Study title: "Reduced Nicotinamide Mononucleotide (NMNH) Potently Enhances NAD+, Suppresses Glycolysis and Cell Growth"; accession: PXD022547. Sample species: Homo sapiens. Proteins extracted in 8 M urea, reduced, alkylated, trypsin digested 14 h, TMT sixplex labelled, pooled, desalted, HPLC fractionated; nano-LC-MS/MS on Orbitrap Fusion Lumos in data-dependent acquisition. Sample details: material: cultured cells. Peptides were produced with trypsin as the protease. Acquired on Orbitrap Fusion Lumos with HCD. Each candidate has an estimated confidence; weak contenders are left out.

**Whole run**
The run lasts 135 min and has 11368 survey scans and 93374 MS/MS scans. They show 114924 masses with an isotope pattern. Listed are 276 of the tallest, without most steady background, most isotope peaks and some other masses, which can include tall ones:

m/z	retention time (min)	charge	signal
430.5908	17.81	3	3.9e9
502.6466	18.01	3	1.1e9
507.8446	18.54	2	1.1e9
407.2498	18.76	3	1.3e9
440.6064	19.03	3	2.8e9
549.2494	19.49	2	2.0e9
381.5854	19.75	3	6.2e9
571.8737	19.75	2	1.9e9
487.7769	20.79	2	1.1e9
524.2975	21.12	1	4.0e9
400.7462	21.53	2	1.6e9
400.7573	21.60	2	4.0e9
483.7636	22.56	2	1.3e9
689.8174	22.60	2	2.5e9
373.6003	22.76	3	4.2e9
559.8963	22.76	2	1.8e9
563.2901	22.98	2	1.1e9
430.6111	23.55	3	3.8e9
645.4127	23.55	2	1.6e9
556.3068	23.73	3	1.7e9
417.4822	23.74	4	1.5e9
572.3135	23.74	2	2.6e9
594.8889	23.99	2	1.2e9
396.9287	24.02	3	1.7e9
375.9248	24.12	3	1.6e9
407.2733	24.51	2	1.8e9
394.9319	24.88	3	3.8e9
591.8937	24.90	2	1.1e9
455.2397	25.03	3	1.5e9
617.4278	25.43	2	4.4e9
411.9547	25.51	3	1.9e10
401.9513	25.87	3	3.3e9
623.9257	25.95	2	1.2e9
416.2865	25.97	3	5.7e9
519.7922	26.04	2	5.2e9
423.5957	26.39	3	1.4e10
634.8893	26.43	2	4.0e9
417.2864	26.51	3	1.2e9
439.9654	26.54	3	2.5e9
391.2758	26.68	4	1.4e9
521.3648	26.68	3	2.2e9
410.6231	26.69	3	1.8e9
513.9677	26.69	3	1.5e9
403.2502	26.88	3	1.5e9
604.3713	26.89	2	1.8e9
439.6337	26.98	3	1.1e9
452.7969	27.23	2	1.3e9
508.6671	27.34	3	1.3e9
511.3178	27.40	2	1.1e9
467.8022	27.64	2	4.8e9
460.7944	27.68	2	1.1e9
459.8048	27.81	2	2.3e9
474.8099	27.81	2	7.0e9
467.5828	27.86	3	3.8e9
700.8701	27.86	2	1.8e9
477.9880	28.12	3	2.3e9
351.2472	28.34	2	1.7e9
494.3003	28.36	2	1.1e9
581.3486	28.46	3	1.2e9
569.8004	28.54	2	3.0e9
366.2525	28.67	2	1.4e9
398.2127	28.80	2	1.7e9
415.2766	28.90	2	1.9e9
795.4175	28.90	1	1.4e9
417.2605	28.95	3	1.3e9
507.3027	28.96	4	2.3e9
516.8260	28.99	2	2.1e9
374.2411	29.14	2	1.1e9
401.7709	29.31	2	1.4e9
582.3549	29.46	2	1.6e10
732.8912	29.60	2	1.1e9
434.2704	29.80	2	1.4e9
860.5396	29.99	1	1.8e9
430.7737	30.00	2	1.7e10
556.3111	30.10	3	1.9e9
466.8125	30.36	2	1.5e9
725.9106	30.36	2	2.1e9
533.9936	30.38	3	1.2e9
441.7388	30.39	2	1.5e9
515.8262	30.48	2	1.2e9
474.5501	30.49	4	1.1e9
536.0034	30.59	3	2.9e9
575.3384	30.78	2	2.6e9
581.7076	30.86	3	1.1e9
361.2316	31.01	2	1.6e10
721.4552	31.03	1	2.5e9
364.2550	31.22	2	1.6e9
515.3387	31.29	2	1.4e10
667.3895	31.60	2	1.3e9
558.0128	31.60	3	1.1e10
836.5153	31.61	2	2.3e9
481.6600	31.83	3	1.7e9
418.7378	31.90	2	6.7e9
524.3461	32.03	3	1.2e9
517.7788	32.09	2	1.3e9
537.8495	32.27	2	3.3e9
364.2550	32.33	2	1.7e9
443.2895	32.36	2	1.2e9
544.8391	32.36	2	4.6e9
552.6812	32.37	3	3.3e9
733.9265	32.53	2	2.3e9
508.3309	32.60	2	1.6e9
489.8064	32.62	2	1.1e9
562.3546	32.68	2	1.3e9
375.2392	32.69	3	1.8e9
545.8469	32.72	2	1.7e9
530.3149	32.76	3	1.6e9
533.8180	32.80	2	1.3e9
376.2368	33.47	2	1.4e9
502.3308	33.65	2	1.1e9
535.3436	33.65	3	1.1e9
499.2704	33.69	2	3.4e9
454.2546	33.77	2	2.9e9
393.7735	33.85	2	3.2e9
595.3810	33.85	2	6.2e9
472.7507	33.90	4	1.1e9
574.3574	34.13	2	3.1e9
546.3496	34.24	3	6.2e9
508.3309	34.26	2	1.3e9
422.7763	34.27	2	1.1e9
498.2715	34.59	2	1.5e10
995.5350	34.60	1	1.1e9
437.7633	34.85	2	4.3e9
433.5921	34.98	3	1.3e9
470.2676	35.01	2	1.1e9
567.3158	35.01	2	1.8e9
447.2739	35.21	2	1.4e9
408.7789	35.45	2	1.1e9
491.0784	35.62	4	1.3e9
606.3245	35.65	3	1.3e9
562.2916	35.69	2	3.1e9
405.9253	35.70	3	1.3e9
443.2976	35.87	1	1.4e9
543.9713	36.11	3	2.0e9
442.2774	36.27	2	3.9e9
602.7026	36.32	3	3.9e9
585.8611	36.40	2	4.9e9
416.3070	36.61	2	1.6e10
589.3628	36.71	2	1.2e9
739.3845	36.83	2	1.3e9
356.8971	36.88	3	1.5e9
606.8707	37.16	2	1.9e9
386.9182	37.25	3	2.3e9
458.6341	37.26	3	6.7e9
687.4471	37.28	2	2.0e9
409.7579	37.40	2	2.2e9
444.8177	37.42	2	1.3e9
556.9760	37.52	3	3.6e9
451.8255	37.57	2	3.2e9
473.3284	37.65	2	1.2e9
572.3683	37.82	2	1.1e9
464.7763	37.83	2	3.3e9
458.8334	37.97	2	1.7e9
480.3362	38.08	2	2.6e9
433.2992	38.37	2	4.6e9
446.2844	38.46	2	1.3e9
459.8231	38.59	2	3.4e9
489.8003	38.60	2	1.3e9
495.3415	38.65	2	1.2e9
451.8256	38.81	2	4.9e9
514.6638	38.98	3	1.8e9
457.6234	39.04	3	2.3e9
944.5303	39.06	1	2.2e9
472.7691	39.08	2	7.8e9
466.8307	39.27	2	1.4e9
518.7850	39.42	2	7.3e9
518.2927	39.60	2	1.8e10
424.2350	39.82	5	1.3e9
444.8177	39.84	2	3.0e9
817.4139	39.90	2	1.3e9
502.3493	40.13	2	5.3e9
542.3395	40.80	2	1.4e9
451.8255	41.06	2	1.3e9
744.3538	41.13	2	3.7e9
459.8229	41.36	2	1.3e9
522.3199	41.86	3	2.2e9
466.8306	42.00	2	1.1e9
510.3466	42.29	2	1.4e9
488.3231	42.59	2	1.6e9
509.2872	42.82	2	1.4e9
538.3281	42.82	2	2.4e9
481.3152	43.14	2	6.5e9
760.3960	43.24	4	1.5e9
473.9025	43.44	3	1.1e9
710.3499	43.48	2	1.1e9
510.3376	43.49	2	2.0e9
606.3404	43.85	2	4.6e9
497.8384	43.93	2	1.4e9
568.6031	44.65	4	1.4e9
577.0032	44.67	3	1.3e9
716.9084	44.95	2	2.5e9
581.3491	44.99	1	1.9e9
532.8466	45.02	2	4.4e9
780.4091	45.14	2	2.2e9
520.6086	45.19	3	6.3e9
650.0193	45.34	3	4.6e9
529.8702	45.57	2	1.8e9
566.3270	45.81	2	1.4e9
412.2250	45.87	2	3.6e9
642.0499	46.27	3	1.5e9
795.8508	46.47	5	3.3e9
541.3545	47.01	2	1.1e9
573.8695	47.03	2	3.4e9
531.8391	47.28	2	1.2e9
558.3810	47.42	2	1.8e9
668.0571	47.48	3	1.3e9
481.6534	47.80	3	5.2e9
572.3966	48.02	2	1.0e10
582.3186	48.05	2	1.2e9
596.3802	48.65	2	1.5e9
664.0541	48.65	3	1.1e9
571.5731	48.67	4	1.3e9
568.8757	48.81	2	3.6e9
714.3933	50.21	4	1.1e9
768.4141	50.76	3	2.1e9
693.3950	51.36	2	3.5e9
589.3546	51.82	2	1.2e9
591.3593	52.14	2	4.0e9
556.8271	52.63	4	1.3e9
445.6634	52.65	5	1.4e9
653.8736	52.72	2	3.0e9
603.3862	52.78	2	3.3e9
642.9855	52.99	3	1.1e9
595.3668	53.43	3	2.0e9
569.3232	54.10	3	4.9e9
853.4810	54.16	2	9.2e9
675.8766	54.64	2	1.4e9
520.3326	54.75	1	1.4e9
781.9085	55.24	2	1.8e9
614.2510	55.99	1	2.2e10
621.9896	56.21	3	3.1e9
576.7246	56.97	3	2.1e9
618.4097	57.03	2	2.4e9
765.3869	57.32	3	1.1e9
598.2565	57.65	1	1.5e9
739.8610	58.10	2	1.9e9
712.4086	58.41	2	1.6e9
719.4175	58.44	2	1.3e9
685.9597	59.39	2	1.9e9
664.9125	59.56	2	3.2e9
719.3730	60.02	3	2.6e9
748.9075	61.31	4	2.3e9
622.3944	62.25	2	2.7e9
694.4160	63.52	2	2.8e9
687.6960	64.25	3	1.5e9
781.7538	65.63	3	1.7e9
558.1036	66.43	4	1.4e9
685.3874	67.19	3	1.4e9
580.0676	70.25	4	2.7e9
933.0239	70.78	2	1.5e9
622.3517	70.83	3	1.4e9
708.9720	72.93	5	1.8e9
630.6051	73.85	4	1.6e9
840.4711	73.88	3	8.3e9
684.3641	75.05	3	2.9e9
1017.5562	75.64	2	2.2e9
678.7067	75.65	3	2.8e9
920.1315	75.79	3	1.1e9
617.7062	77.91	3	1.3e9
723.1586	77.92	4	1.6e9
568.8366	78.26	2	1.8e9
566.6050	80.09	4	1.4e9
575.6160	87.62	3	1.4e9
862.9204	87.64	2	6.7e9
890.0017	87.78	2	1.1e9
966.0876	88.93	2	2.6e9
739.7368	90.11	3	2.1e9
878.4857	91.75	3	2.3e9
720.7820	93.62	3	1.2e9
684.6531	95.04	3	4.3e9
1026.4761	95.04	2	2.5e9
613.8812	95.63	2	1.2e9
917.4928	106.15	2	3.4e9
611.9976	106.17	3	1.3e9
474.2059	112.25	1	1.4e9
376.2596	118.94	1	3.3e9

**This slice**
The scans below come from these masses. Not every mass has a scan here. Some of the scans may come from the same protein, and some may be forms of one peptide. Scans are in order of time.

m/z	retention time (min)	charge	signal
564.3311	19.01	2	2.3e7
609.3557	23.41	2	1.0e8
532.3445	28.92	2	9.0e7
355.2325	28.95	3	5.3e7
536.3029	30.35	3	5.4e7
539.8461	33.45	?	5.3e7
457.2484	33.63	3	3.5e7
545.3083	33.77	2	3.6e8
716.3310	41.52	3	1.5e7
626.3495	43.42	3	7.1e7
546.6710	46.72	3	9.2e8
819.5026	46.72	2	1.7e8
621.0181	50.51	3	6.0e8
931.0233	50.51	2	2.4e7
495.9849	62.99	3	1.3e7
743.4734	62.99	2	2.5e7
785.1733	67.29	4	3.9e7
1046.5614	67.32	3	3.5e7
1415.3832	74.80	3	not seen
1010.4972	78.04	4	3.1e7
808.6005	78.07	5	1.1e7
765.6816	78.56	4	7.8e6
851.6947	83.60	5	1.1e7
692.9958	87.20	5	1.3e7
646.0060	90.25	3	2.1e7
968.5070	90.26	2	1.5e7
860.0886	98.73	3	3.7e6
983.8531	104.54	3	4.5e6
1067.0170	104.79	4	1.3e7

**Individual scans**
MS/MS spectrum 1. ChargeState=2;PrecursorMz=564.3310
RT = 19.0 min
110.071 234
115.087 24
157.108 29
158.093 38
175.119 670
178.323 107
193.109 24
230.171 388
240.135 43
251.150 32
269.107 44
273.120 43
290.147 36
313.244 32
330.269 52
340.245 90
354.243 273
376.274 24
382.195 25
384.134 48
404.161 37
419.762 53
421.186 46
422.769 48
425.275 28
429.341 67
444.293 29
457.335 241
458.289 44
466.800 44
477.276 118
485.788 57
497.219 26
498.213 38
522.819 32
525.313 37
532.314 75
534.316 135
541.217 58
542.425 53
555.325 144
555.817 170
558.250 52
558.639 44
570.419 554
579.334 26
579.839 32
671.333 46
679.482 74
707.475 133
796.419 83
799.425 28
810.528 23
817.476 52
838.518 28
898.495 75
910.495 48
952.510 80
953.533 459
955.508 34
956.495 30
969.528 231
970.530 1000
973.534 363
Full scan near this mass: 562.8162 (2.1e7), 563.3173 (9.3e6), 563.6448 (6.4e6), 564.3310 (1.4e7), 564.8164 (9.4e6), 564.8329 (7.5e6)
Explained peaks:
imm. H	110.071
y1-H2O	157.108
y1-NH3	158.093
y1	175.119
tag ion	230.171
int. LH	251.150
int. HM	269.107
y2-NH3	273.120
y2	290.147
a1	330.269
b4++	354.243
int. LHM	382.195
int. HMD	384.134
y3-NH3	404.161
b5++	419.762
y3	421.186
a2	429.341
b2	457.335
b6++	477.276
int. LHMD	497.219
y4-NH3	541.217
a3	542.425
parent-H2O++	555.325
parent-NH3++	555.817
y4	558.250
b3	570.419
y5	671.333
a4	679.482
b4	707.475
a5	810.528
b5	838.518
Proposed peptide: K[TMT6plex]VLHMDR 30%; or [TMT6plex]-KVLHMDR 25%
The peaks do not settle the modification site.
From: Rab GDP dissociation inhibitor beta (GDI2, P50395) (or a close relative), if the peptide is right

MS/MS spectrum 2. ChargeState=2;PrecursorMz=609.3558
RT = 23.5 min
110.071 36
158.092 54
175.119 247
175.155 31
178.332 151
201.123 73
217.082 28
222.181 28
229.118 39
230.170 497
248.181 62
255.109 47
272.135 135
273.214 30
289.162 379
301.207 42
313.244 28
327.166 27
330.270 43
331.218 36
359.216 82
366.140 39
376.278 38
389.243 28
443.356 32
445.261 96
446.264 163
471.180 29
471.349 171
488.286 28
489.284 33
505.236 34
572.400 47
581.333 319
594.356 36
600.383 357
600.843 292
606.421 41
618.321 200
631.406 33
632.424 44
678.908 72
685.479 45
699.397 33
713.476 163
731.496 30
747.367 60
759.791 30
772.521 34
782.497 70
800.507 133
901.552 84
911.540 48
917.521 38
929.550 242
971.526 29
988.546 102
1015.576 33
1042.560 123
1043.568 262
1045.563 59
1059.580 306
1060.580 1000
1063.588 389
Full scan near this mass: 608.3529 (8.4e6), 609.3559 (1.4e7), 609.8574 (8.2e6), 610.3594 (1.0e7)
Explained peaks:
y1-NH3	158.092
y1	175.119
tag ion	230.170
y2-NH3	272.135
y2	289.162
a1	330.270
a2	443.356
b2	471.349
y4	505.236
a3	572.400
parent-NH3++	600.843
y5	618.321
a4	685.479
b4	713.476
y6	747.367
b5-H2O	782.497
b5	800.507
a6	901.552
b6-H2O	911.540
b6	929.550
Proposed peptide: [TMT6plex]-KLELSENR 45%; or K[TMT6plex]LELSENR 40%
The peaks do not settle the modification site.
From: Acidic leucine-rich nuclear phosphoprotein 32 family member B (ANP32B, Q92688)

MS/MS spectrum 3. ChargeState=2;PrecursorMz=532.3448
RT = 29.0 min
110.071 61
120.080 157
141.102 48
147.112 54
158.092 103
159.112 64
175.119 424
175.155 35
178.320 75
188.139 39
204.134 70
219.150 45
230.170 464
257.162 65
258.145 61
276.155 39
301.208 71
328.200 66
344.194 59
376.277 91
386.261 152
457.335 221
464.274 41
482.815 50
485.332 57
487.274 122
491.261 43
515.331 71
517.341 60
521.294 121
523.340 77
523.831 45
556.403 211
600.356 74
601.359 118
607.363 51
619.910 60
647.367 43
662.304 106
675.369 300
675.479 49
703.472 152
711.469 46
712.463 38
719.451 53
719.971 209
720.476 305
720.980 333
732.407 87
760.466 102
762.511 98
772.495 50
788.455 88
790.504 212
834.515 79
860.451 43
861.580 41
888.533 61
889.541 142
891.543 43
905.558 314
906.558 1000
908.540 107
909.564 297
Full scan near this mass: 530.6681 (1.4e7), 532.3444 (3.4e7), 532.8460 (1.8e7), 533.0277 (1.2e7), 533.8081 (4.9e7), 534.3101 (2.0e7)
Explained peaks:
imm. F	120.080
y1-NH3	158.092
y1	175.119
tag ion	230.170
y2-NH3	257.162
y3-NH3	344.194
b2	457.335
y6++	482.815
y4-NH3	491.261
parent-H2O++	523.340
parent-NH3++	523.831
b3	556.403
y5	607.363
a4	675.479
b4	703.472
a5	762.511
b5-H2O	772.495
b5	790.504
Proposed peptide: VK[TMT6plex]VFSVR 99%
From: Electron transfer flavoprotein subunit alpha, mitochondrial (ETFA, P13804)

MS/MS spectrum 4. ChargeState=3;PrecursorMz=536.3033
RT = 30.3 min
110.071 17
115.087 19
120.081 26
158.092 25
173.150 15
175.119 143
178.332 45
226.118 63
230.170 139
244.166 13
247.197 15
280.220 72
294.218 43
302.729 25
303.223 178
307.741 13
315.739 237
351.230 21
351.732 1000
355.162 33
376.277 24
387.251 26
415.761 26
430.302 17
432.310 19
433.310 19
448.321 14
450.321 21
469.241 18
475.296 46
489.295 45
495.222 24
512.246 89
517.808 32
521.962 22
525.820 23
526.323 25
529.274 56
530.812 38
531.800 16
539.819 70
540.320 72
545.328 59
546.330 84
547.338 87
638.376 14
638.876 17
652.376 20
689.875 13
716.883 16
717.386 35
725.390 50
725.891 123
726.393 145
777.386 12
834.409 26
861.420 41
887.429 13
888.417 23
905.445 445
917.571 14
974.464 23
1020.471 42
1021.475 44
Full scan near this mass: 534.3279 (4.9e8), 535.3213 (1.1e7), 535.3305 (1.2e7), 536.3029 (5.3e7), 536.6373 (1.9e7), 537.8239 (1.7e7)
Explained peaks:
imm. F	120.081
y1-NH3	158.092
y1	175.119
int. PQ	226.118
tag ion	230.170
b1++	294.218
b2++	351.732
int. PQE	355.162
b3++	387.251
b4++	415.761
b5++	489.295
y4-NH3	512.246
y4	529.274
b6-H2O++	530.812
b6++	539.819
b6++ iso1	540.320
b8++	652.376
y6	777.386
y7	834.409
y8-H2O	887.429
y8-NH3	888.417
y8	905.445
y9	1020.471
y9 iso1	1021.475
Proposed peptide: [TMT6plex]-K[TMT6plex]N[Deamidated]AGFTPQER 99%
From: DNA repair nuclease/redox regulator APEX1 (APEX1, P27695)

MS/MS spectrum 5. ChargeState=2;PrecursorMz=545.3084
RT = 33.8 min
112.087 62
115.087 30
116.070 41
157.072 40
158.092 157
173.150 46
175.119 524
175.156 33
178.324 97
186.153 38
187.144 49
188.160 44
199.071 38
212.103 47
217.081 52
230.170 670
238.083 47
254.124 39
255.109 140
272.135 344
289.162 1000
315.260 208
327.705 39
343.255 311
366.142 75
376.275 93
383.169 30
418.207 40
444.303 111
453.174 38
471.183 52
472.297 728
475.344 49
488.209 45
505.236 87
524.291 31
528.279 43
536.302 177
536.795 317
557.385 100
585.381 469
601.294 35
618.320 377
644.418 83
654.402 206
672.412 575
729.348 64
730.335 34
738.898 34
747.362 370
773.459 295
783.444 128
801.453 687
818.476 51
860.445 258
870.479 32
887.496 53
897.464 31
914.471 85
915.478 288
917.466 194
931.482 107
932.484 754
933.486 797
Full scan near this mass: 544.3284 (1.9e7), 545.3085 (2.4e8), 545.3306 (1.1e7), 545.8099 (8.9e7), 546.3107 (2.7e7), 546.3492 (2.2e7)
Explained peaks:
imm. R-NH3	112.087
y1-NH3	158.092
y1	175.119
int. SE-H2O	199.071
int. SE	217.081
tag ion	230.170
y2-NH3	272.135
y2	289.162
a1	315.260
b1	343.255
y3	418.207
a2	444.303
b2	472.297
y4-NH3	488.209
y4	505.236
parent-H2O++	536.302
parent-NH3++	536.795
a3	557.385
b3	585.381
y5-NH3	601.294
y5	618.320
a4	644.418
b4-H2O	654.402
b4	672.412
y6-H2O	729.348
y6-NH3	730.335
y6	747.362
a5	773.459
b5-H2O	783.444
b5	801.453
Proposed peptide: [TMT6plex]-LELSENR 99%
From: Acidic leucine-rich nuclear phosphoprotein 32 family member B (ANP32B, Q92688)

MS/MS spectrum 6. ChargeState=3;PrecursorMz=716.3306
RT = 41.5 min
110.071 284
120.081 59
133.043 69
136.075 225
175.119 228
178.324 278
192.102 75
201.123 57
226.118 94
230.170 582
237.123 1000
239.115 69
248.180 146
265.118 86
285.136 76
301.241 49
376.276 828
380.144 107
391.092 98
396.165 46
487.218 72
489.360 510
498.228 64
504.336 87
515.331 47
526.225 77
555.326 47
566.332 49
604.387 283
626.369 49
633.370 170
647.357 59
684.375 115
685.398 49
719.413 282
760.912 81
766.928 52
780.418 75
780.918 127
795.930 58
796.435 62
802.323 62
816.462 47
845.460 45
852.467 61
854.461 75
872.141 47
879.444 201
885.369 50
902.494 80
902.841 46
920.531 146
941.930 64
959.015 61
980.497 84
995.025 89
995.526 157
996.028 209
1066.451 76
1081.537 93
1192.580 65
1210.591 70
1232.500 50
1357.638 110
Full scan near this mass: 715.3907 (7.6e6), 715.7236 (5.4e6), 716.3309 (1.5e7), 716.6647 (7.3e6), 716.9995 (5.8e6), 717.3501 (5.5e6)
Explained peaks:
imm. H	110.071
imm. F	120.081
imm. C(cam)	133.043
imm. Y	136.075
tag ion	230.170
a2	237.123
int. TH	239.115
b2	265.118
int. HF	285.136
y1	376.276
b3	380.144
int. C[Carbamidomethyl]DD	391.092
y2	489.360
y3	604.387
y4	719.413
y5	879.444
y14++	941.930
y6	980.497
b9	1066.451
y7	1081.537
y8-H2O	1192.580
y8	1210.591
y9	1357.638
Proposed peptide: TYDATTHFETTC[Carbamidomethyl]DDIK[TMT6plex] 99%
From: Rab GDP dissociation inhibitor beta (GDI2, P50395)

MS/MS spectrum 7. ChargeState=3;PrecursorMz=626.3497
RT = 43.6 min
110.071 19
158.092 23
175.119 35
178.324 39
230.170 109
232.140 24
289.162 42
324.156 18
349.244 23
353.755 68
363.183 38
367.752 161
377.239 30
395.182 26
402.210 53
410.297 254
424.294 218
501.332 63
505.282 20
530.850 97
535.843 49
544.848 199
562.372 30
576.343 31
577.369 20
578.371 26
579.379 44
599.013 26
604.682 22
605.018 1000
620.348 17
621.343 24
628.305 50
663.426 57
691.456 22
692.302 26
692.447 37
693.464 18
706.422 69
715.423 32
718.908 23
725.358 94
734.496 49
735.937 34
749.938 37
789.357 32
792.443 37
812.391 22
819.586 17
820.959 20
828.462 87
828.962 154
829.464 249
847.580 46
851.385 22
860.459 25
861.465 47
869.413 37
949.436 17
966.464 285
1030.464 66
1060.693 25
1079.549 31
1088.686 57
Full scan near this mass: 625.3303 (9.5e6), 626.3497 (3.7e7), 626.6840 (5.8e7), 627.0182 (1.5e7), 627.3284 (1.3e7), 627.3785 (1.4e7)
Explained peaks:
y1-NH3	158.092
y1	175.119
tag ion	230.170
y2	232.140
int. PPE	324.156
a1	349.244
y7-CH4SO++	363.183
b2++	367.752
b1	377.239
y7++	395.182
y4-CH4SO	402.210
b3++	424.294
b5++	501.332
b6-H2O++	535.843
b6++	544.848
parent-CH4SO+++	605.018
parent-H2O+++	620.348
y6-CH4SO	628.305
y6	692.302
b9++	706.422
y7-CH4SO	725.358
b2	734.496
b10++	749.938
y7	789.357
y8-CH4SO	812.391
a3	819.586
b3	847.580
y9-CH4SO	869.413
y10-CH4SO	966.464
y10	1030.464
a6	1060.693
y11-CH4SO	1079.549
b6	1088.686
Proposed peptide: [TMT6plex]-FK[TMT6plex]IPGSPPESM[Oxidation]GR 99%
From: Rab GDP dissociation inhibitor beta (GDI2, P50395)

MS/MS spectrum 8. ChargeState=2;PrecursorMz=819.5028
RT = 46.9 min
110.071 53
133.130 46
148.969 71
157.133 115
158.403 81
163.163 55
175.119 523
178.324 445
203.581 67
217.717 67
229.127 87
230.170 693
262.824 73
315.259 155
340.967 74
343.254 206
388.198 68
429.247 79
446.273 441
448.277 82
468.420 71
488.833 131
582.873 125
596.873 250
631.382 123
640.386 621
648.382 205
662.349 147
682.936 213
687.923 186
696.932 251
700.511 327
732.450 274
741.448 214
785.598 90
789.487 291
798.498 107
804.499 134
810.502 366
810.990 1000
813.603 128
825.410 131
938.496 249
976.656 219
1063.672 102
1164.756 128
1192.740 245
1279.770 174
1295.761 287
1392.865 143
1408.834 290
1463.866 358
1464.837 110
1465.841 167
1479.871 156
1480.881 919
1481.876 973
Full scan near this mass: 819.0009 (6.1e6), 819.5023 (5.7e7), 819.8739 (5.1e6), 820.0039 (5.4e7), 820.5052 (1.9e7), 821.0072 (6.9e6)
Explained peaks:
y1	175.119
y2-NH3	229.127
tag ion	230.170
a1	315.259
b1	343.254
y4-NH3	429.247
y4	446.273
b6++	596.873
b7-H2O++	631.382
b7++	640.386
y9++	648.382
y6	662.349
b8-H2O++	687.923
b8++	696.932
b2	700.511
b9++	732.450
a3	785.598
parent-H2O++	810.502
parent-NH3++	810.990
b3	813.603
y7	825.410
y8	938.496
b4	976.656
b6	1192.740
b7	1279.770
y9	1295.761
b8	1392.865
b9	1463.866
Proposed peptide: [TMT6plex]-IK[TMT6plex]LYSESLAR 99%
From: Rab GDP dissociation inhibitor beta (GDI2, P50395) (or a close relative)

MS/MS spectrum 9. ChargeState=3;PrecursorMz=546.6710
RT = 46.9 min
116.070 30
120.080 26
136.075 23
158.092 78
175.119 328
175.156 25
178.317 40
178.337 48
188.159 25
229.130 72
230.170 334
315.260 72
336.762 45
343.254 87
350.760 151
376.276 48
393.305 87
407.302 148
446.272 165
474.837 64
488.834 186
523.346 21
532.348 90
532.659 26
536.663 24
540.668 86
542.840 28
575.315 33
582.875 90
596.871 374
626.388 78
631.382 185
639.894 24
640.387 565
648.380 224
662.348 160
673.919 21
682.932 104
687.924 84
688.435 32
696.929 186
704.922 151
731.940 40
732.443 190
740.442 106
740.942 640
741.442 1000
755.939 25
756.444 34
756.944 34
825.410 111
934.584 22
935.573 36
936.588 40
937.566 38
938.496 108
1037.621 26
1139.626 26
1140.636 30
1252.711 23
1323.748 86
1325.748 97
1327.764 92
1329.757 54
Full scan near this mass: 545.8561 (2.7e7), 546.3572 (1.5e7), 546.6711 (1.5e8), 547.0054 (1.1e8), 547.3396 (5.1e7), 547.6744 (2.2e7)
The same neutral mass as scan 8, in a different charge state and at about the same time. The peaks in common include that scan's b8++, b9++, y1, y4, y6, y7, y8 and y9++.
Explained peaks:
imm. Y	136.075
y1-NH3	158.092
y1	175.119
y2-NH3	229.130
tag ion	230.170
a1	315.260
b1	343.254
b2++	350.760
b3++	407.302
y4	446.272
b4++	488.834
b5-H2O++	523.346
b5++	532.348
parent-H2O+++	540.668
y5	575.315
b6++	596.871
b7-H2O++	631.382
b7++	640.387
y9++	648.380
y6	662.348
b8-H2O++	687.924
b8++	696.929
b9++	732.443
y7	825.410
y8	938.496
Proposed peptide: [TMT6plex]-IK[TMT6plex]LYSESLAR 99%
From: Rab GDP dissociation inhibitor beta (GDI2, P50395) (or a close relative)

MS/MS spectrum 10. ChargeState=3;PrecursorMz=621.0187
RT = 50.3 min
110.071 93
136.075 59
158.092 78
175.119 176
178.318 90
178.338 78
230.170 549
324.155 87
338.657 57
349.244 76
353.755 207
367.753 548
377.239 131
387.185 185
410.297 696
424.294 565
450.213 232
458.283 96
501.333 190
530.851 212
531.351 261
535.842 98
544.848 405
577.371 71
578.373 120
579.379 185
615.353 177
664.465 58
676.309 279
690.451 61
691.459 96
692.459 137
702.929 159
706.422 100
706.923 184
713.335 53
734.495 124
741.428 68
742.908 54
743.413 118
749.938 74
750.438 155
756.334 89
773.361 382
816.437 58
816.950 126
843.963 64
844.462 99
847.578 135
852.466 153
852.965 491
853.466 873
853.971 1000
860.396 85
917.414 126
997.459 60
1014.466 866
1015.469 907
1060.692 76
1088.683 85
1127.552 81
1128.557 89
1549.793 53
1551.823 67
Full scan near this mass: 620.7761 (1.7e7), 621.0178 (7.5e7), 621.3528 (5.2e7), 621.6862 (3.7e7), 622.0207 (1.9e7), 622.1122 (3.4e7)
Against scan 7, this peptide measures about 15.99 Da lighter. Recurring here: scan 7's b3, b3++, b5++, b6, b6++, b9++, b10++ and y1. Shifted by that mass, divided by the ion's charge: scan 7's y6 to 676.309, y7 to 773.361, y7++ to 387.185, y10 to 1014.466.
Explained peaks:
y1-NH3	158.092
y1	175.119
tag ion	230.170
int. PPE	324.155
y6++	338.657
a1	349.244
b2++	367.753
b1	377.239
y7++	387.185
b3++	424.294
y4	450.213
b5++	501.333
b6-H2O++	535.842
b6++	544.848
y6	676.309
b9++	706.422
b2	734.495
b10-NH3++	741.428
y12++	742.908
b10++	749.938
y7-NH3	756.334
y7	773.361
b12++	843.963
b12++ iso1	844.462
b3	847.578
y8	860.396
y9	917.414
y10	1014.466
y10 iso1	1015.469
a6	1060.692
b6	1088.683
y11	1127.552
y11 iso1	1128.557
Proposed peptide: [TMT6plex]-FK[TMT6plex]IPGSPPESMGR 99%
From: Rab GDP dissociation inhibitor beta (GDI2, P50395)

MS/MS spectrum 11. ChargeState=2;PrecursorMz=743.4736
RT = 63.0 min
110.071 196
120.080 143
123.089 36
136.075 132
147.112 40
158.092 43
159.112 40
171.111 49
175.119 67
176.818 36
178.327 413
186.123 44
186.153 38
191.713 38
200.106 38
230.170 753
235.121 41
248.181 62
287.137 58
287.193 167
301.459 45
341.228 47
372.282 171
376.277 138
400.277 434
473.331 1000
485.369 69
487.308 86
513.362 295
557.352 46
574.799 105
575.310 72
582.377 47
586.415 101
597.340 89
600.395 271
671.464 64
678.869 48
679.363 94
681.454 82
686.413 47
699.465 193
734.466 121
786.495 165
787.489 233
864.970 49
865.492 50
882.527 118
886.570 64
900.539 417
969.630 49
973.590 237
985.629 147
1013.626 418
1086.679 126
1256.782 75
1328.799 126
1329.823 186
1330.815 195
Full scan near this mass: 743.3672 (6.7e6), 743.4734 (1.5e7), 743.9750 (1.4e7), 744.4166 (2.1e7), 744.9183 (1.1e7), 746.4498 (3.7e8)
Explained peaks:
tag ion	230.170
b1	287.193
a2	372.282
y1	376.277
b2	400.277
y2	473.331
a3	485.369
b3	513.362
y3	586.415
b4	600.395
a5	671.464
b5-H2O	681.454
b5	699.465
parent-H2O++	734.466
b6	786.495
y5	787.489
b7-H2O	882.527
b7	900.539
y7	973.590
a8	985.629
b8	1013.626
y8	1086.679
Proposed peptide: [TMT6plex]-GLISVSNLPK[TMT6plex] 99%
From: Acidic leucine-rich nuclear phosphoprotein 32 family member B (ANP32B, Q92688)

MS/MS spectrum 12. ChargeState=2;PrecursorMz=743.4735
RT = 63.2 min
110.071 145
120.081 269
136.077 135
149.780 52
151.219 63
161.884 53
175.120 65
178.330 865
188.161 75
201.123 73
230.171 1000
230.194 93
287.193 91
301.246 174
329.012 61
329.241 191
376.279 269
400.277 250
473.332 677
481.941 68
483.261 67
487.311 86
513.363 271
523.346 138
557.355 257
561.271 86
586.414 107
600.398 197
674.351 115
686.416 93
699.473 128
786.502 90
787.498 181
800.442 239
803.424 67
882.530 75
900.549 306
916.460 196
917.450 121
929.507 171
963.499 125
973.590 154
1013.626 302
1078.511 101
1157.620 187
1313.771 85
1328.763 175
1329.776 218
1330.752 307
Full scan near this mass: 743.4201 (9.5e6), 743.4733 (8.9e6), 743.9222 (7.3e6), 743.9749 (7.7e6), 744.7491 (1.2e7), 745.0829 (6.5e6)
The same precursor as scan 11 and at about the same time. Recurring here: scan 11's b6, b7, b8, y1, y2, y3, y5 and y7.
Explained peaks:
tag ion	230.171
b1	287.193
y1	376.279
b2	400.277
y2	473.332
y7++	487.311
b3	513.363
y3	586.414
b4	600.398
b5	699.473
b6	786.502
y5	787.498
b7-H2O	882.530
b7	900.549
y7	973.590
b8	1013.626
Proposed peptide: [TMT6plex]-GLISVSNLPK[TMT6plex] 99%
From: Acidic leucine-rich nuclear phosphoprotein 32 family member B (ANP32B, Q92688)

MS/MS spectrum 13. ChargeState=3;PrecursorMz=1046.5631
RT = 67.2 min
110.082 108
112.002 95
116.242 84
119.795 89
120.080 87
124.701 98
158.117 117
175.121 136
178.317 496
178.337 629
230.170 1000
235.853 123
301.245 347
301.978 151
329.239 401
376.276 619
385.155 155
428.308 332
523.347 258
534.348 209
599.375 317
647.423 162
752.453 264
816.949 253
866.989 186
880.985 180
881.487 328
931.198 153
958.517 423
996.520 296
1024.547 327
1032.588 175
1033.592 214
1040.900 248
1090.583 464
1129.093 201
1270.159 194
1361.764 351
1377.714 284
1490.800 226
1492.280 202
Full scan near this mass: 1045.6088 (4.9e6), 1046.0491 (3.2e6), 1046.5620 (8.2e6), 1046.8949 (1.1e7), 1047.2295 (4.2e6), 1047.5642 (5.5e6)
Explained peaks:
imm. F	120.080
tag ion	230.170
a1	301.245
b1	329.239
y1	376.276
b2	428.308
y2	523.347
b4	599.375
y4	752.453
b11++	816.949
b12++	880.985
y5	881.487
b7	958.517
y6	996.520
parent-NH3+++	1040.900
y15++	1090.583
b17++	1129.093
y18++	1270.159
y10	1377.714
Proposed peptide: [TMT6plex]-VVGNPFDSK[TMT6plex]TEQGPQVDETQFK[TMT6plex] 99%
From: Aldehyde dehydrogenase, mitochondrial (ALDH2, P05091)

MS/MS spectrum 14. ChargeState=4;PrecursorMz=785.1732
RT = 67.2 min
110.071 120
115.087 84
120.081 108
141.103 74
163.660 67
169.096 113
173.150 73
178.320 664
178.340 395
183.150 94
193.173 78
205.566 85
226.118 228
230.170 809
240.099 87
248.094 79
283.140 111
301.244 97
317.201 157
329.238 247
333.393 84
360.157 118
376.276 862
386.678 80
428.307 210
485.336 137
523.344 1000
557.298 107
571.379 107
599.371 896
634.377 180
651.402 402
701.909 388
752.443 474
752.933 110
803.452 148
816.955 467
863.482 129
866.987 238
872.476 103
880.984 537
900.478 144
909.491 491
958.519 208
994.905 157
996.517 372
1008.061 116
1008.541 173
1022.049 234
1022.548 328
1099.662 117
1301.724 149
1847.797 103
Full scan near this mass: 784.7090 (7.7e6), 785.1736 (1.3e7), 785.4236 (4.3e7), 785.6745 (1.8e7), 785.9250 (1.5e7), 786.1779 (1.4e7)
Same neutral mass as scan 13, in a different charge state and at about the same time. Recurring here: scan 13's b4, b7, b11++, b12++, y1, y2, y4 and y6.
Explained peaks:
imm. F	120.081
int. PQ	226.118
tag ion	230.170
int. QGP	283.140
a1	301.244
b1	329.238
int. PFD	360.157
y1	376.276
b2	428.307
y2	523.344
a4	571.379
b4	599.371
y3-NH3	634.377
y3	651.402
b9++	701.909
y4	752.443
b11++	816.955
y5-H2O	863.482
b12-NH3++	872.476
b12++	880.984
b13-H2O++	900.478
b13++	909.491
b7	958.519
y6	996.517
b15++	1022.049
b15++ iso1	1022.548
Proposed peptide: [TMT6plex]-VVGNPFDSK[TMT6plex]TEQGPQVDETQFK[TMT6plex] 99%
From: Aldehyde dehydrogenase, mitochondrial (ALDH2, P05091)

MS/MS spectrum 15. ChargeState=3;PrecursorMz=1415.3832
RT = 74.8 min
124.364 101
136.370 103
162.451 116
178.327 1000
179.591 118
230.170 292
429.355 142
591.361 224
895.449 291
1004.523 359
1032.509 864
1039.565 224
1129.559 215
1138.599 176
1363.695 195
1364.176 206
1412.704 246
Explained peaks: no assignments
Proposed peptide: no confident match

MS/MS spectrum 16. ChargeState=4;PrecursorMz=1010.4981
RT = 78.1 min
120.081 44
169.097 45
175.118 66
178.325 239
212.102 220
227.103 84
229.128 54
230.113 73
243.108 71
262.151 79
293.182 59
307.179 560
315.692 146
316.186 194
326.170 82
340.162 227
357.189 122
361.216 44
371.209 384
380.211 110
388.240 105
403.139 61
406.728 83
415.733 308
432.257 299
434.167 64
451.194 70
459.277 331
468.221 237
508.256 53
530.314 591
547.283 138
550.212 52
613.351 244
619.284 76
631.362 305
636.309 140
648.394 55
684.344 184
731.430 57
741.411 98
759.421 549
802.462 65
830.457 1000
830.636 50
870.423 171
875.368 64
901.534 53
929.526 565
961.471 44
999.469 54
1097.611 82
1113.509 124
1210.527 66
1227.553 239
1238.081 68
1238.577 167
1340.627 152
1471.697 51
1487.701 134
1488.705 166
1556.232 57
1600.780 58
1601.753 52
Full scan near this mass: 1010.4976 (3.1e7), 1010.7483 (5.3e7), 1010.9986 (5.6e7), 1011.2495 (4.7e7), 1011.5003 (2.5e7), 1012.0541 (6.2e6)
Explained peaks:
imm. F	120.081
int. PA	169.097
y1	175.118
int. PN	212.102
int. PE	227.103
int. TQ	230.113
int. NQ	243.108
y2	262.151
int. PEV	326.170
int. PNQ	340.162
y3	361.216
b2	388.240
int. C[Carbamidomethyl]NQ	403.139
y4	432.257
b3	459.277
int. PNQQ	468.221
b4	530.314
y5	547.283
int. FC[Carbamidomethyl]NQ	550.212
b5-H2O	613.351
b5	631.362
int. PAPNQQ	636.309
y6	684.344
a6	731.430
b6-H2O	741.411
b6	759.421
a7	802.462
b7	830.457
y7	870.423
a8	901.534
b8	929.526
y8	999.469
b10	1097.611
y9	1113.509
y10-NH3	1210.527
y10	1227.553
y20++	1238.081
y20++ iso1	1238.577
y11	1340.627
y24++	1471.697
y12	1487.701
y12 iso1	1488.705
y13	1600.780
Proposed peptide: [TMT6plex]-SAAATQAVPAPNQQPEVFC[Carbamidomethyl]NQIFINNEWHDAVSR 99%
From: Aldehyde dehydrogenase, mitochondrial (ALDH2, P05091)

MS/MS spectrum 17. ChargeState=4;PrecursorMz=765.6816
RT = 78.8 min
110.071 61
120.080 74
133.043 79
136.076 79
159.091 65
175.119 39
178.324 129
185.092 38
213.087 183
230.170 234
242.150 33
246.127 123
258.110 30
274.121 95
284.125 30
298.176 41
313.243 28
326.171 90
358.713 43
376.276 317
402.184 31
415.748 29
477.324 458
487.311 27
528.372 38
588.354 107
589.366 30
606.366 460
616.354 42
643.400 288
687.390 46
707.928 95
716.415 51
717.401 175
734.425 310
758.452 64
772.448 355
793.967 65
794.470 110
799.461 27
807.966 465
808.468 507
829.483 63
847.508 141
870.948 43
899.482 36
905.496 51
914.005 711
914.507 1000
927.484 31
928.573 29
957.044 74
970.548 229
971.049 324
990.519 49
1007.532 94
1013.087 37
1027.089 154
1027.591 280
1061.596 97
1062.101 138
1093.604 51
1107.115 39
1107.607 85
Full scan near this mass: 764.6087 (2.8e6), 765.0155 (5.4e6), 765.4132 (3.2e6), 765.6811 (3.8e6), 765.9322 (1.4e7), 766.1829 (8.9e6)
Explained peaks:
imm. C(cam)	133.043
imm. W	159.091
int. PD-CO	185.092
int. PD	213.087
tag ion	230.170
int. LQ	242.150
int. LC[Carbamidomethyl]-CO	246.127
int. QE	258.110
int. LC[Carbamidomethyl]	274.121
int. APD	284.125
int. PDI	326.171
y4-H2O++	358.713
y1	376.276
int. C[Carbamidomethyl]LQ	402.184
y5-NH3++	415.748
y2	477.324
int. K[TMT6plex]E	487.311
b3	528.372
y3-H2O	588.354
y3	606.366
int. K[TMT6plex]EE	616.354
b4	643.400
int. K[TMT6plex]EEA	687.390
b8++	707.928
y4-H2O	716.415
y4-NH3	717.401
y4	734.425
b9++	772.448
b10-NH3++	799.461
b10++	807.966
b10++ iso1	808.468
b5	829.483
y5	847.508
b12-NH3++	905.496
b12++	914.005
b12++ iso1	914.507
b13++	970.548
b13++ iso1	971.049
y6-NH3	990.519
y6	1007.532
b14++	1027.089
b14++ iso1	1027.591
b15++	1107.115
y15-NH3++	1107.607
Proposed peptide: [TMT6plex]-KGLDWVK[TMT6plex]EEAPDILC[Carbamidomethyl]LQETK[TMT6plex] 85%; or K[TMT6plex]GLDWVK[TMT6plex]EEAPDILC[Carbamidomethyl]LQETK[TMT6plex] 10%
The peaks do not settle the modification site.
From: DNA repair nuclease/redox regulator APEX1 (APEX1, P27695)

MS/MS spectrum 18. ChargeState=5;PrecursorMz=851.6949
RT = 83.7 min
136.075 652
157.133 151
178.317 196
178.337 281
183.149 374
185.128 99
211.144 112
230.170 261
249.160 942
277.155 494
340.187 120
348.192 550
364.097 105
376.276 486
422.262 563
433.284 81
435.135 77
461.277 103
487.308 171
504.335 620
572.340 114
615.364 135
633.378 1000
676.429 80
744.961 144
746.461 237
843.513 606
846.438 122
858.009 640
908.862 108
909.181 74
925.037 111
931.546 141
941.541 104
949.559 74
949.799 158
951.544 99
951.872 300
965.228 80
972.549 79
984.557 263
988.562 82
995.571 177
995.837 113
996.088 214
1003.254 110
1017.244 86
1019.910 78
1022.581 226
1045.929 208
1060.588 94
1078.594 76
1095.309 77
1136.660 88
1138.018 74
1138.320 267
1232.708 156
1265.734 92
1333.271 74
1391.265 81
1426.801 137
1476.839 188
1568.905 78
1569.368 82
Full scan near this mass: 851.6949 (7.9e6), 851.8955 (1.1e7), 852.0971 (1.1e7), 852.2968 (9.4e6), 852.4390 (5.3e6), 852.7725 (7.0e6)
Explained peaks:
imm. Y	136.075
int. IA-CO	157.133
int. PI-CO	183.149
int. IA	185.128
int. PI	211.144
tag ion	230.170
a2	249.160
b2	277.155
int. LEP	340.187
b3	348.192
y1	376.276
y5++	422.262
a4	433.284
b4	461.277
y2-NH3	487.308
y2	504.335
y3-H2O	615.364
y3	633.378
y4	746.461
y5	843.513
y6	972.549
y15-NH3++	995.571
Proposed peptide: YIAIVSTTVETK[TMT6plex]EPEK[TMT6plex]EIRPALELLEPIEQK[TMT6plex] 90%
From: Rab GDP dissociation inhibitor beta (GDI2, P50395)

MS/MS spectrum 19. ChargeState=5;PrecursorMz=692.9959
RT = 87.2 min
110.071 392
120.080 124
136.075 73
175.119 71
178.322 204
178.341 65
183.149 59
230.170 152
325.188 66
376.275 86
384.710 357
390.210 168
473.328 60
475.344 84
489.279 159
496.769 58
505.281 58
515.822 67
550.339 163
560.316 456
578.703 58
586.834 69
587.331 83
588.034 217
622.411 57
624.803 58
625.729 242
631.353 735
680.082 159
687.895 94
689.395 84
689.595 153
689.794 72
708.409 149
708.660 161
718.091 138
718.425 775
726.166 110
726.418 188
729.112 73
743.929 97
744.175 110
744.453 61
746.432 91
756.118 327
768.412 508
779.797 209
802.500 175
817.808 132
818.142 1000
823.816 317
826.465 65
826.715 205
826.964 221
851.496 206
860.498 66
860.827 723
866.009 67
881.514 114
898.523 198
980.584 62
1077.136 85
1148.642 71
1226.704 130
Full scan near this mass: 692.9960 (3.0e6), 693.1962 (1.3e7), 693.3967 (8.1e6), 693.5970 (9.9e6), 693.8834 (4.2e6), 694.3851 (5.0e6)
Explained peaks:
imm. H	110.071
imm. F	120.080
imm. Y	136.075
y1	175.119
tag ion	230.170
y8++	384.710
y4	390.210
y5	489.279
y10-NH3++	496.769
y10++	505.281
b6++	515.822
b9+++	550.339
y6	560.316
b10+++	588.034
b11+++	625.729
y7	631.353
b12+++	680.082
parent-H2O^5	689.395
parent-NH3^5	689.595
parent-NH3^5 iso1	689.794
b13+++	718.425
b14+++	756.118
y8	768.412
b15+++	779.797
b16+++	818.142
b17+++	860.827
b18+++	898.523
b13++	1077.136
b16++	1226.704
Proposed peptide: [TMT6plex]-GLK[TMT6plex]SGENFK[TMT6plex]LLYDLADQLHAAVGASR 99%
From: Electron transfer flavoprotein subunit alpha, mitochondrial (ETFA, P13804)

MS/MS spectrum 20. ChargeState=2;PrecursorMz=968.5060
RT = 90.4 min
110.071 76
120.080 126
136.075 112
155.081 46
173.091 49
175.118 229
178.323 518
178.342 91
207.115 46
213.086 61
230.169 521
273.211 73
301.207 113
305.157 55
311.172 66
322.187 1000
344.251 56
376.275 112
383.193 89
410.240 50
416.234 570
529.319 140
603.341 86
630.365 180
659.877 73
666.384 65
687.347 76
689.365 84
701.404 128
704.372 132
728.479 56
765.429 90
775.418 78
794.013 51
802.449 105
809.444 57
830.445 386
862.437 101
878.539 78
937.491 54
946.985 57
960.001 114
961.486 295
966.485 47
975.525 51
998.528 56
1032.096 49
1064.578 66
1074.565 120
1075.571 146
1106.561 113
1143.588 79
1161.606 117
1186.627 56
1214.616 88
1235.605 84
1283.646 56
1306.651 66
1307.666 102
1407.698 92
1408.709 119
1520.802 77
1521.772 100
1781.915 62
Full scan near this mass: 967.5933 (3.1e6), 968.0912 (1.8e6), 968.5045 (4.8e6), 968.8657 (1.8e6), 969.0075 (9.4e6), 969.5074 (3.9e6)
Explained peaks:
imm. F	120.080
int. TA-H2O	155.081
int. TA	173.091
y1	175.118
tag ion	230.169
a1	273.211
b1	301.207
y2-NH3	305.157
y2	322.187
int. PLGD	383.193
b2	416.234
b3	529.319
b4	630.365
y6-NH3	687.347
b5	701.404
y6	704.372
y7	775.418
a6	802.449
b6	830.445
y8	862.437
parent-NH3++	960.001
b7	961.486
y9	975.525
b8	1074.565
b8 iso1	1075.571
y10	1106.561
b9-H2O	1143.588
b9	1161.606
b10-H2O	1214.616
y11	1235.605
y12	1306.651
y13	1407.698
y13 iso1	1408.709
Proposed peptide: [TMT6plex]-ADLTAEMISAPLGDFR 99%
From: Cdc42 effector protein 4 (CDC42EP4, Q9H3Q1)

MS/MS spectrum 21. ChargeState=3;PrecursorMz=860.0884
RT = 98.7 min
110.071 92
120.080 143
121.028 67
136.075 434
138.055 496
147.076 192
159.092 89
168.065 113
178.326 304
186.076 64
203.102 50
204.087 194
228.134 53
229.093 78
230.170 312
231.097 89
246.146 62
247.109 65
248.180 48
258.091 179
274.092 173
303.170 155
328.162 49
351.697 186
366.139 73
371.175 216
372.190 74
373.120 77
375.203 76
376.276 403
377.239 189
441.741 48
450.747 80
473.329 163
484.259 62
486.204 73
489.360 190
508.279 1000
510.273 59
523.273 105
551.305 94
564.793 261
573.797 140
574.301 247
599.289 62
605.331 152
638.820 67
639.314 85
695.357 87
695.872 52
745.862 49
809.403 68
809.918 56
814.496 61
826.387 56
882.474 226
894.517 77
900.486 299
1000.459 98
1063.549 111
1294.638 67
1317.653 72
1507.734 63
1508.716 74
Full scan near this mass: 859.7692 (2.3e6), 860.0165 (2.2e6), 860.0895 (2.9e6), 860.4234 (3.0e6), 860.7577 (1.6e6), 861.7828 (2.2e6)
Explained peaks:
imm. F	120.080
imm. Y	136.075
y1	147.076
y2-H2O	228.134
tag ion	230.170
y2	246.146
int. NNV	328.162
int. PC[Carbamidomethyl]I	371.175
int. DPC[Carbamidomethyl]	373.120
b1	377.239
int. PC[Carbamidomethyl]IL	484.259
int. DPC[Carbamidomethyl]I	486.204
b2	508.279
b3	605.331
b6-H2O	882.474
b6	900.486
b7	1063.549
b11	1507.734
Proposed peptide: [TMT6plex]-FMPPPTYTEVDPC[Carbamidomethyl]ILNNNVQ 90%
From: Thioredoxin-interacting protein (TXNIP, Q9H3M7)

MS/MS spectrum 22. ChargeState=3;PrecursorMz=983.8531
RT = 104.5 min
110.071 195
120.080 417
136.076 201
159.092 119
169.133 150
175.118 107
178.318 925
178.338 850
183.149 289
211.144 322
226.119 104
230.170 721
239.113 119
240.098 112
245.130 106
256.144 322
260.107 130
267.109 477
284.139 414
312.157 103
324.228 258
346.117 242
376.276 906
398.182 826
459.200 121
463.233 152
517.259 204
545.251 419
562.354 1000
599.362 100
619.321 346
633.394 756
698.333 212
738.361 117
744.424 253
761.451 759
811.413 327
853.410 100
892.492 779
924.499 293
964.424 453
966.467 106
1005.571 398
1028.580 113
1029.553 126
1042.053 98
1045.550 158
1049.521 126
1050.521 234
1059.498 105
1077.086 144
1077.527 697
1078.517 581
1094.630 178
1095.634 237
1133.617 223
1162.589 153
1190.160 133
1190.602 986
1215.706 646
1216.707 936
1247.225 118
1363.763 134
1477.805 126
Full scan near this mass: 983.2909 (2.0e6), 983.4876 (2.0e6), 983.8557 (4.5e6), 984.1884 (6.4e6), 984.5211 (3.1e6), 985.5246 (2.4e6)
Explained peaks:
imm. H	110.071
imm. F	120.080
imm. W	159.092
int. IP-CO	183.149
int. IP	211.144
tag ion	230.170
a2	239.113
int. FP	245.130
int. PW-CO	256.144
int. VC[Carbamidomethyl]	260.107
b2	267.109
int. PW	284.139
int. IIP	324.228
int. C[Carbamidomethyl]GQ	346.117
y1	376.276
int. PWN	398.182
int. C[Carbamidomethyl]GQI	459.200
b4	463.233
int. PWNF	545.251
y2	562.354
b6	619.321
y3	633.394
y4-NH3	744.424
y4	761.451
y5	892.492
b9	964.424
y6	1005.571
a10	1049.521
b10-H2O	1059.498
b10	1077.527
b11	1190.602
y8	1215.706
y8 iso1	1216.707
Proposed peptide: HEPVGVC[Carbamidomethyl]GQIIPWNFPLLMQAWK[TMT6plex] 99%
From: Aldehyde dehydrogenase, mitochondrial (ALDH2, P05091)

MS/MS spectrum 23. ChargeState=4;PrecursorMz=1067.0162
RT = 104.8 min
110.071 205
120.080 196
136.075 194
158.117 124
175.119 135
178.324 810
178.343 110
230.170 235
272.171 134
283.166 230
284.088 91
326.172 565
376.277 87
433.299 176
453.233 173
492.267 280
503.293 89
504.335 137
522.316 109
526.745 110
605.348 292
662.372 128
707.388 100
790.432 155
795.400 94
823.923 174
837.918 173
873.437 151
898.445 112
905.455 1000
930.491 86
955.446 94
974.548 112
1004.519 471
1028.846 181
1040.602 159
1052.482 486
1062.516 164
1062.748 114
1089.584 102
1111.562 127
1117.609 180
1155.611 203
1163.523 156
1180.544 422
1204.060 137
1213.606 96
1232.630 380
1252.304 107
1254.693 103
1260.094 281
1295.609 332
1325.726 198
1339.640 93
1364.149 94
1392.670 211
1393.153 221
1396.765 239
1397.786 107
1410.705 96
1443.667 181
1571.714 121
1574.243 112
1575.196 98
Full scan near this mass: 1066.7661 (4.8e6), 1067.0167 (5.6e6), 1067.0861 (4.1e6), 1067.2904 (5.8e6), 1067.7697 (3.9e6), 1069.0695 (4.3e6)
Explained peaks:
imm. H	110.071
imm. F	120.080
imm. Y	136.075
y1	175.119
tag ion	230.170
b2	492.267
y4	503.293
y8++	526.745
b3	605.348
b4	662.372
b5	790.432
y6	795.400
b13++	837.918
b14++	873.437
b22+++	898.445
b6	905.455
y7	955.446
b7	1004.519
b25+++	1028.846
y8	1052.482
parent-NH3++++	1062.516
b8	1117.609
y9-NH3	1163.523
y9	1180.544
b9	1232.630
y20++	1260.094
y21++	1295.609
y22++	1364.149
y23++	1392.670
y12	1571.714
y26++	1574.243
Proposed peptide: [TMT6plex]-FDLGQDVIDFTGHALALYRTDDYLDQPC[Carbamidomethyl]YETINR via the M+1 peak 99%
From: Rab GDP dissociation inhibitor beta (GDI2, P50395)

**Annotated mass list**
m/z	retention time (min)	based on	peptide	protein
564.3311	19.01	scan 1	K[TMT6plex]VLHMDR (only a guess)	GDI2 (or a close relative), if the peptide is right
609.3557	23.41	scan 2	[TMT6plex]-KLELSENR (site uncertain)	ANP32B
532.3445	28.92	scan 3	VK[TMT6plex]VFSVR	ETFA
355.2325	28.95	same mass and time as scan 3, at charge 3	VK[TMT6plex]VFSVR	ETFA
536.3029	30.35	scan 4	[TMT6plex]-K[TMT6plex]N[Deamidated]AGFTPQER	APEX1
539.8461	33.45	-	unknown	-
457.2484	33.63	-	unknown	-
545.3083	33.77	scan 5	[TMT6plex]-LELSENR	ANP32B
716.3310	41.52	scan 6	TYDATTHFETTC[Carbamidomethyl]DDIK[TMT6plex]	GDI2
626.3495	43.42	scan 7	[TMT6plex]-FK[TMT6plex]IPGSPPESM[Oxidation]GR	GDI2
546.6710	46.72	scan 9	[TMT6plex]-IK[TMT6plex]LYSESLAR	GDI2 (or a close relative)
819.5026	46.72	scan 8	[TMT6plex]-IK[TMT6plex]LYSESLAR	GDI2 (or a close relative)
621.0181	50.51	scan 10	[TMT6plex]-FK[TMT6plex]IPGSPPESMGR	GDI2
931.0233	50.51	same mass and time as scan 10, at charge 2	[TMT6plex]-FK[TMT6plex]IPGSPPESMGR	GDI2
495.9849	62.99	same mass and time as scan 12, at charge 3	[TMT6plex]-GLISVSNLPK[TMT6plex]	ANP32B
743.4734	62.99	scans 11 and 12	[TMT6plex]-GLISVSNLPK[TMT6plex]	ANP32B
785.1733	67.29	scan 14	[TMT6plex]-VVGNPFDSK[TMT6plex]TEQGPQVDETQFK[TMT6plex]	ALDH2
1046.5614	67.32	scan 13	[TMT6plex]-VVGNPFDSK[TMT6plex]TEQGPQVDETQFK[TMT6plex]	ALDH2
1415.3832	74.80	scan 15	unknown	-
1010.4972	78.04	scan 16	[TMT6plex]-SAAATQAVPAPNQQPEVFC[Carbamidomethyl]NQIFINNEWHDAVSR	ALDH2
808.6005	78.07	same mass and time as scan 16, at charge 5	[TMT6plex]-SAAATQAVPAPNQQPEVFC[Carbamidomethyl]NQIFINNEWHDAVSR	ALDH2
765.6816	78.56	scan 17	[TMT6plex]-KGLDWVK[TMT6plex]EEAPDILC[Carbamidomethyl]LQETK[TMT6plex] (site uncertain)	APEX1
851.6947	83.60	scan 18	YIAIVSTTVETK[TMT6plex]EPEK[TMT6plex]EIRPALELLEPIEQK[TMT6plex]	GDI2
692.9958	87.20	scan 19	[TMT6plex]-GLK[TMT6plex]SGENFK[TMT6plex]LLYDLADQLHAAVGASR	ETFA
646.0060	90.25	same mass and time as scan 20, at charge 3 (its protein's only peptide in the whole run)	[TMT6plex]-ADLTAEMISAPLGDFR	CDC42EP4 (rests on one peptide)
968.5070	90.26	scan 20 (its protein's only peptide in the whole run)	[TMT6plex]-ADLTAEMISAPLGDFR	CDC42EP4 (rests on one peptide)
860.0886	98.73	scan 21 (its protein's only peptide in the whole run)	[TMT6plex]-FMPPPTYTEVDPC[Carbamidomethyl]ILNNNVQ	TXNIP (rests on one peptide)
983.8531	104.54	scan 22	HEPVGVC[Carbamidomethyl]GQIIPWNFPLLMQAWK[TMT6plex]	ALDH2
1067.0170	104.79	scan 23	[TMT6plex]-FDLGQDVIDFTGHALALYRTDDYLDQPC[Carbamidomethyl]YETINR via the M+1 peak	GDI2

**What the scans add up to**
- Scans 2, 5, 11 and 12: 3 peptides of Acidic leucine-rich nuclear phosphoprotein 32 family member B (ANP32B, Q92688). These scans cover residues 53-62 and 68-75 of its 251 residues.
- Scans 3 and 19: 2 peptides of Electron transfer flavoprotein subunit alpha, mitochondrial (ETFA, P13804). These scans cover residues 163-169 and 224-249 of its 333 residues.
- Scans 4 and 17: 2 peptides of DNA repair nuclease/redox regulator APEX1 (APEX1, P27695). These scans cover residues 79-98 and 228-237 of its 318 residues.
- Scans 6, 7, 8, 9, 10, 18 and 23: 5 peptides of Rab GDP dissociation inhibitor beta (GDI2, P50395). These scans cover residues 56-68, 175-218, 349-379 and 403-418 of its 445 residues. 1 of the peptides could also come from a close relative. Scan 1 may belong here too.
- Scans 13, 14, 16 and 22: 3 peptides of Aldehyde dehydrogenase, mitochondrial (ALDH2, P05091). These scans cover residues 18-51, 173-195 and 347-368 of its 517 residues.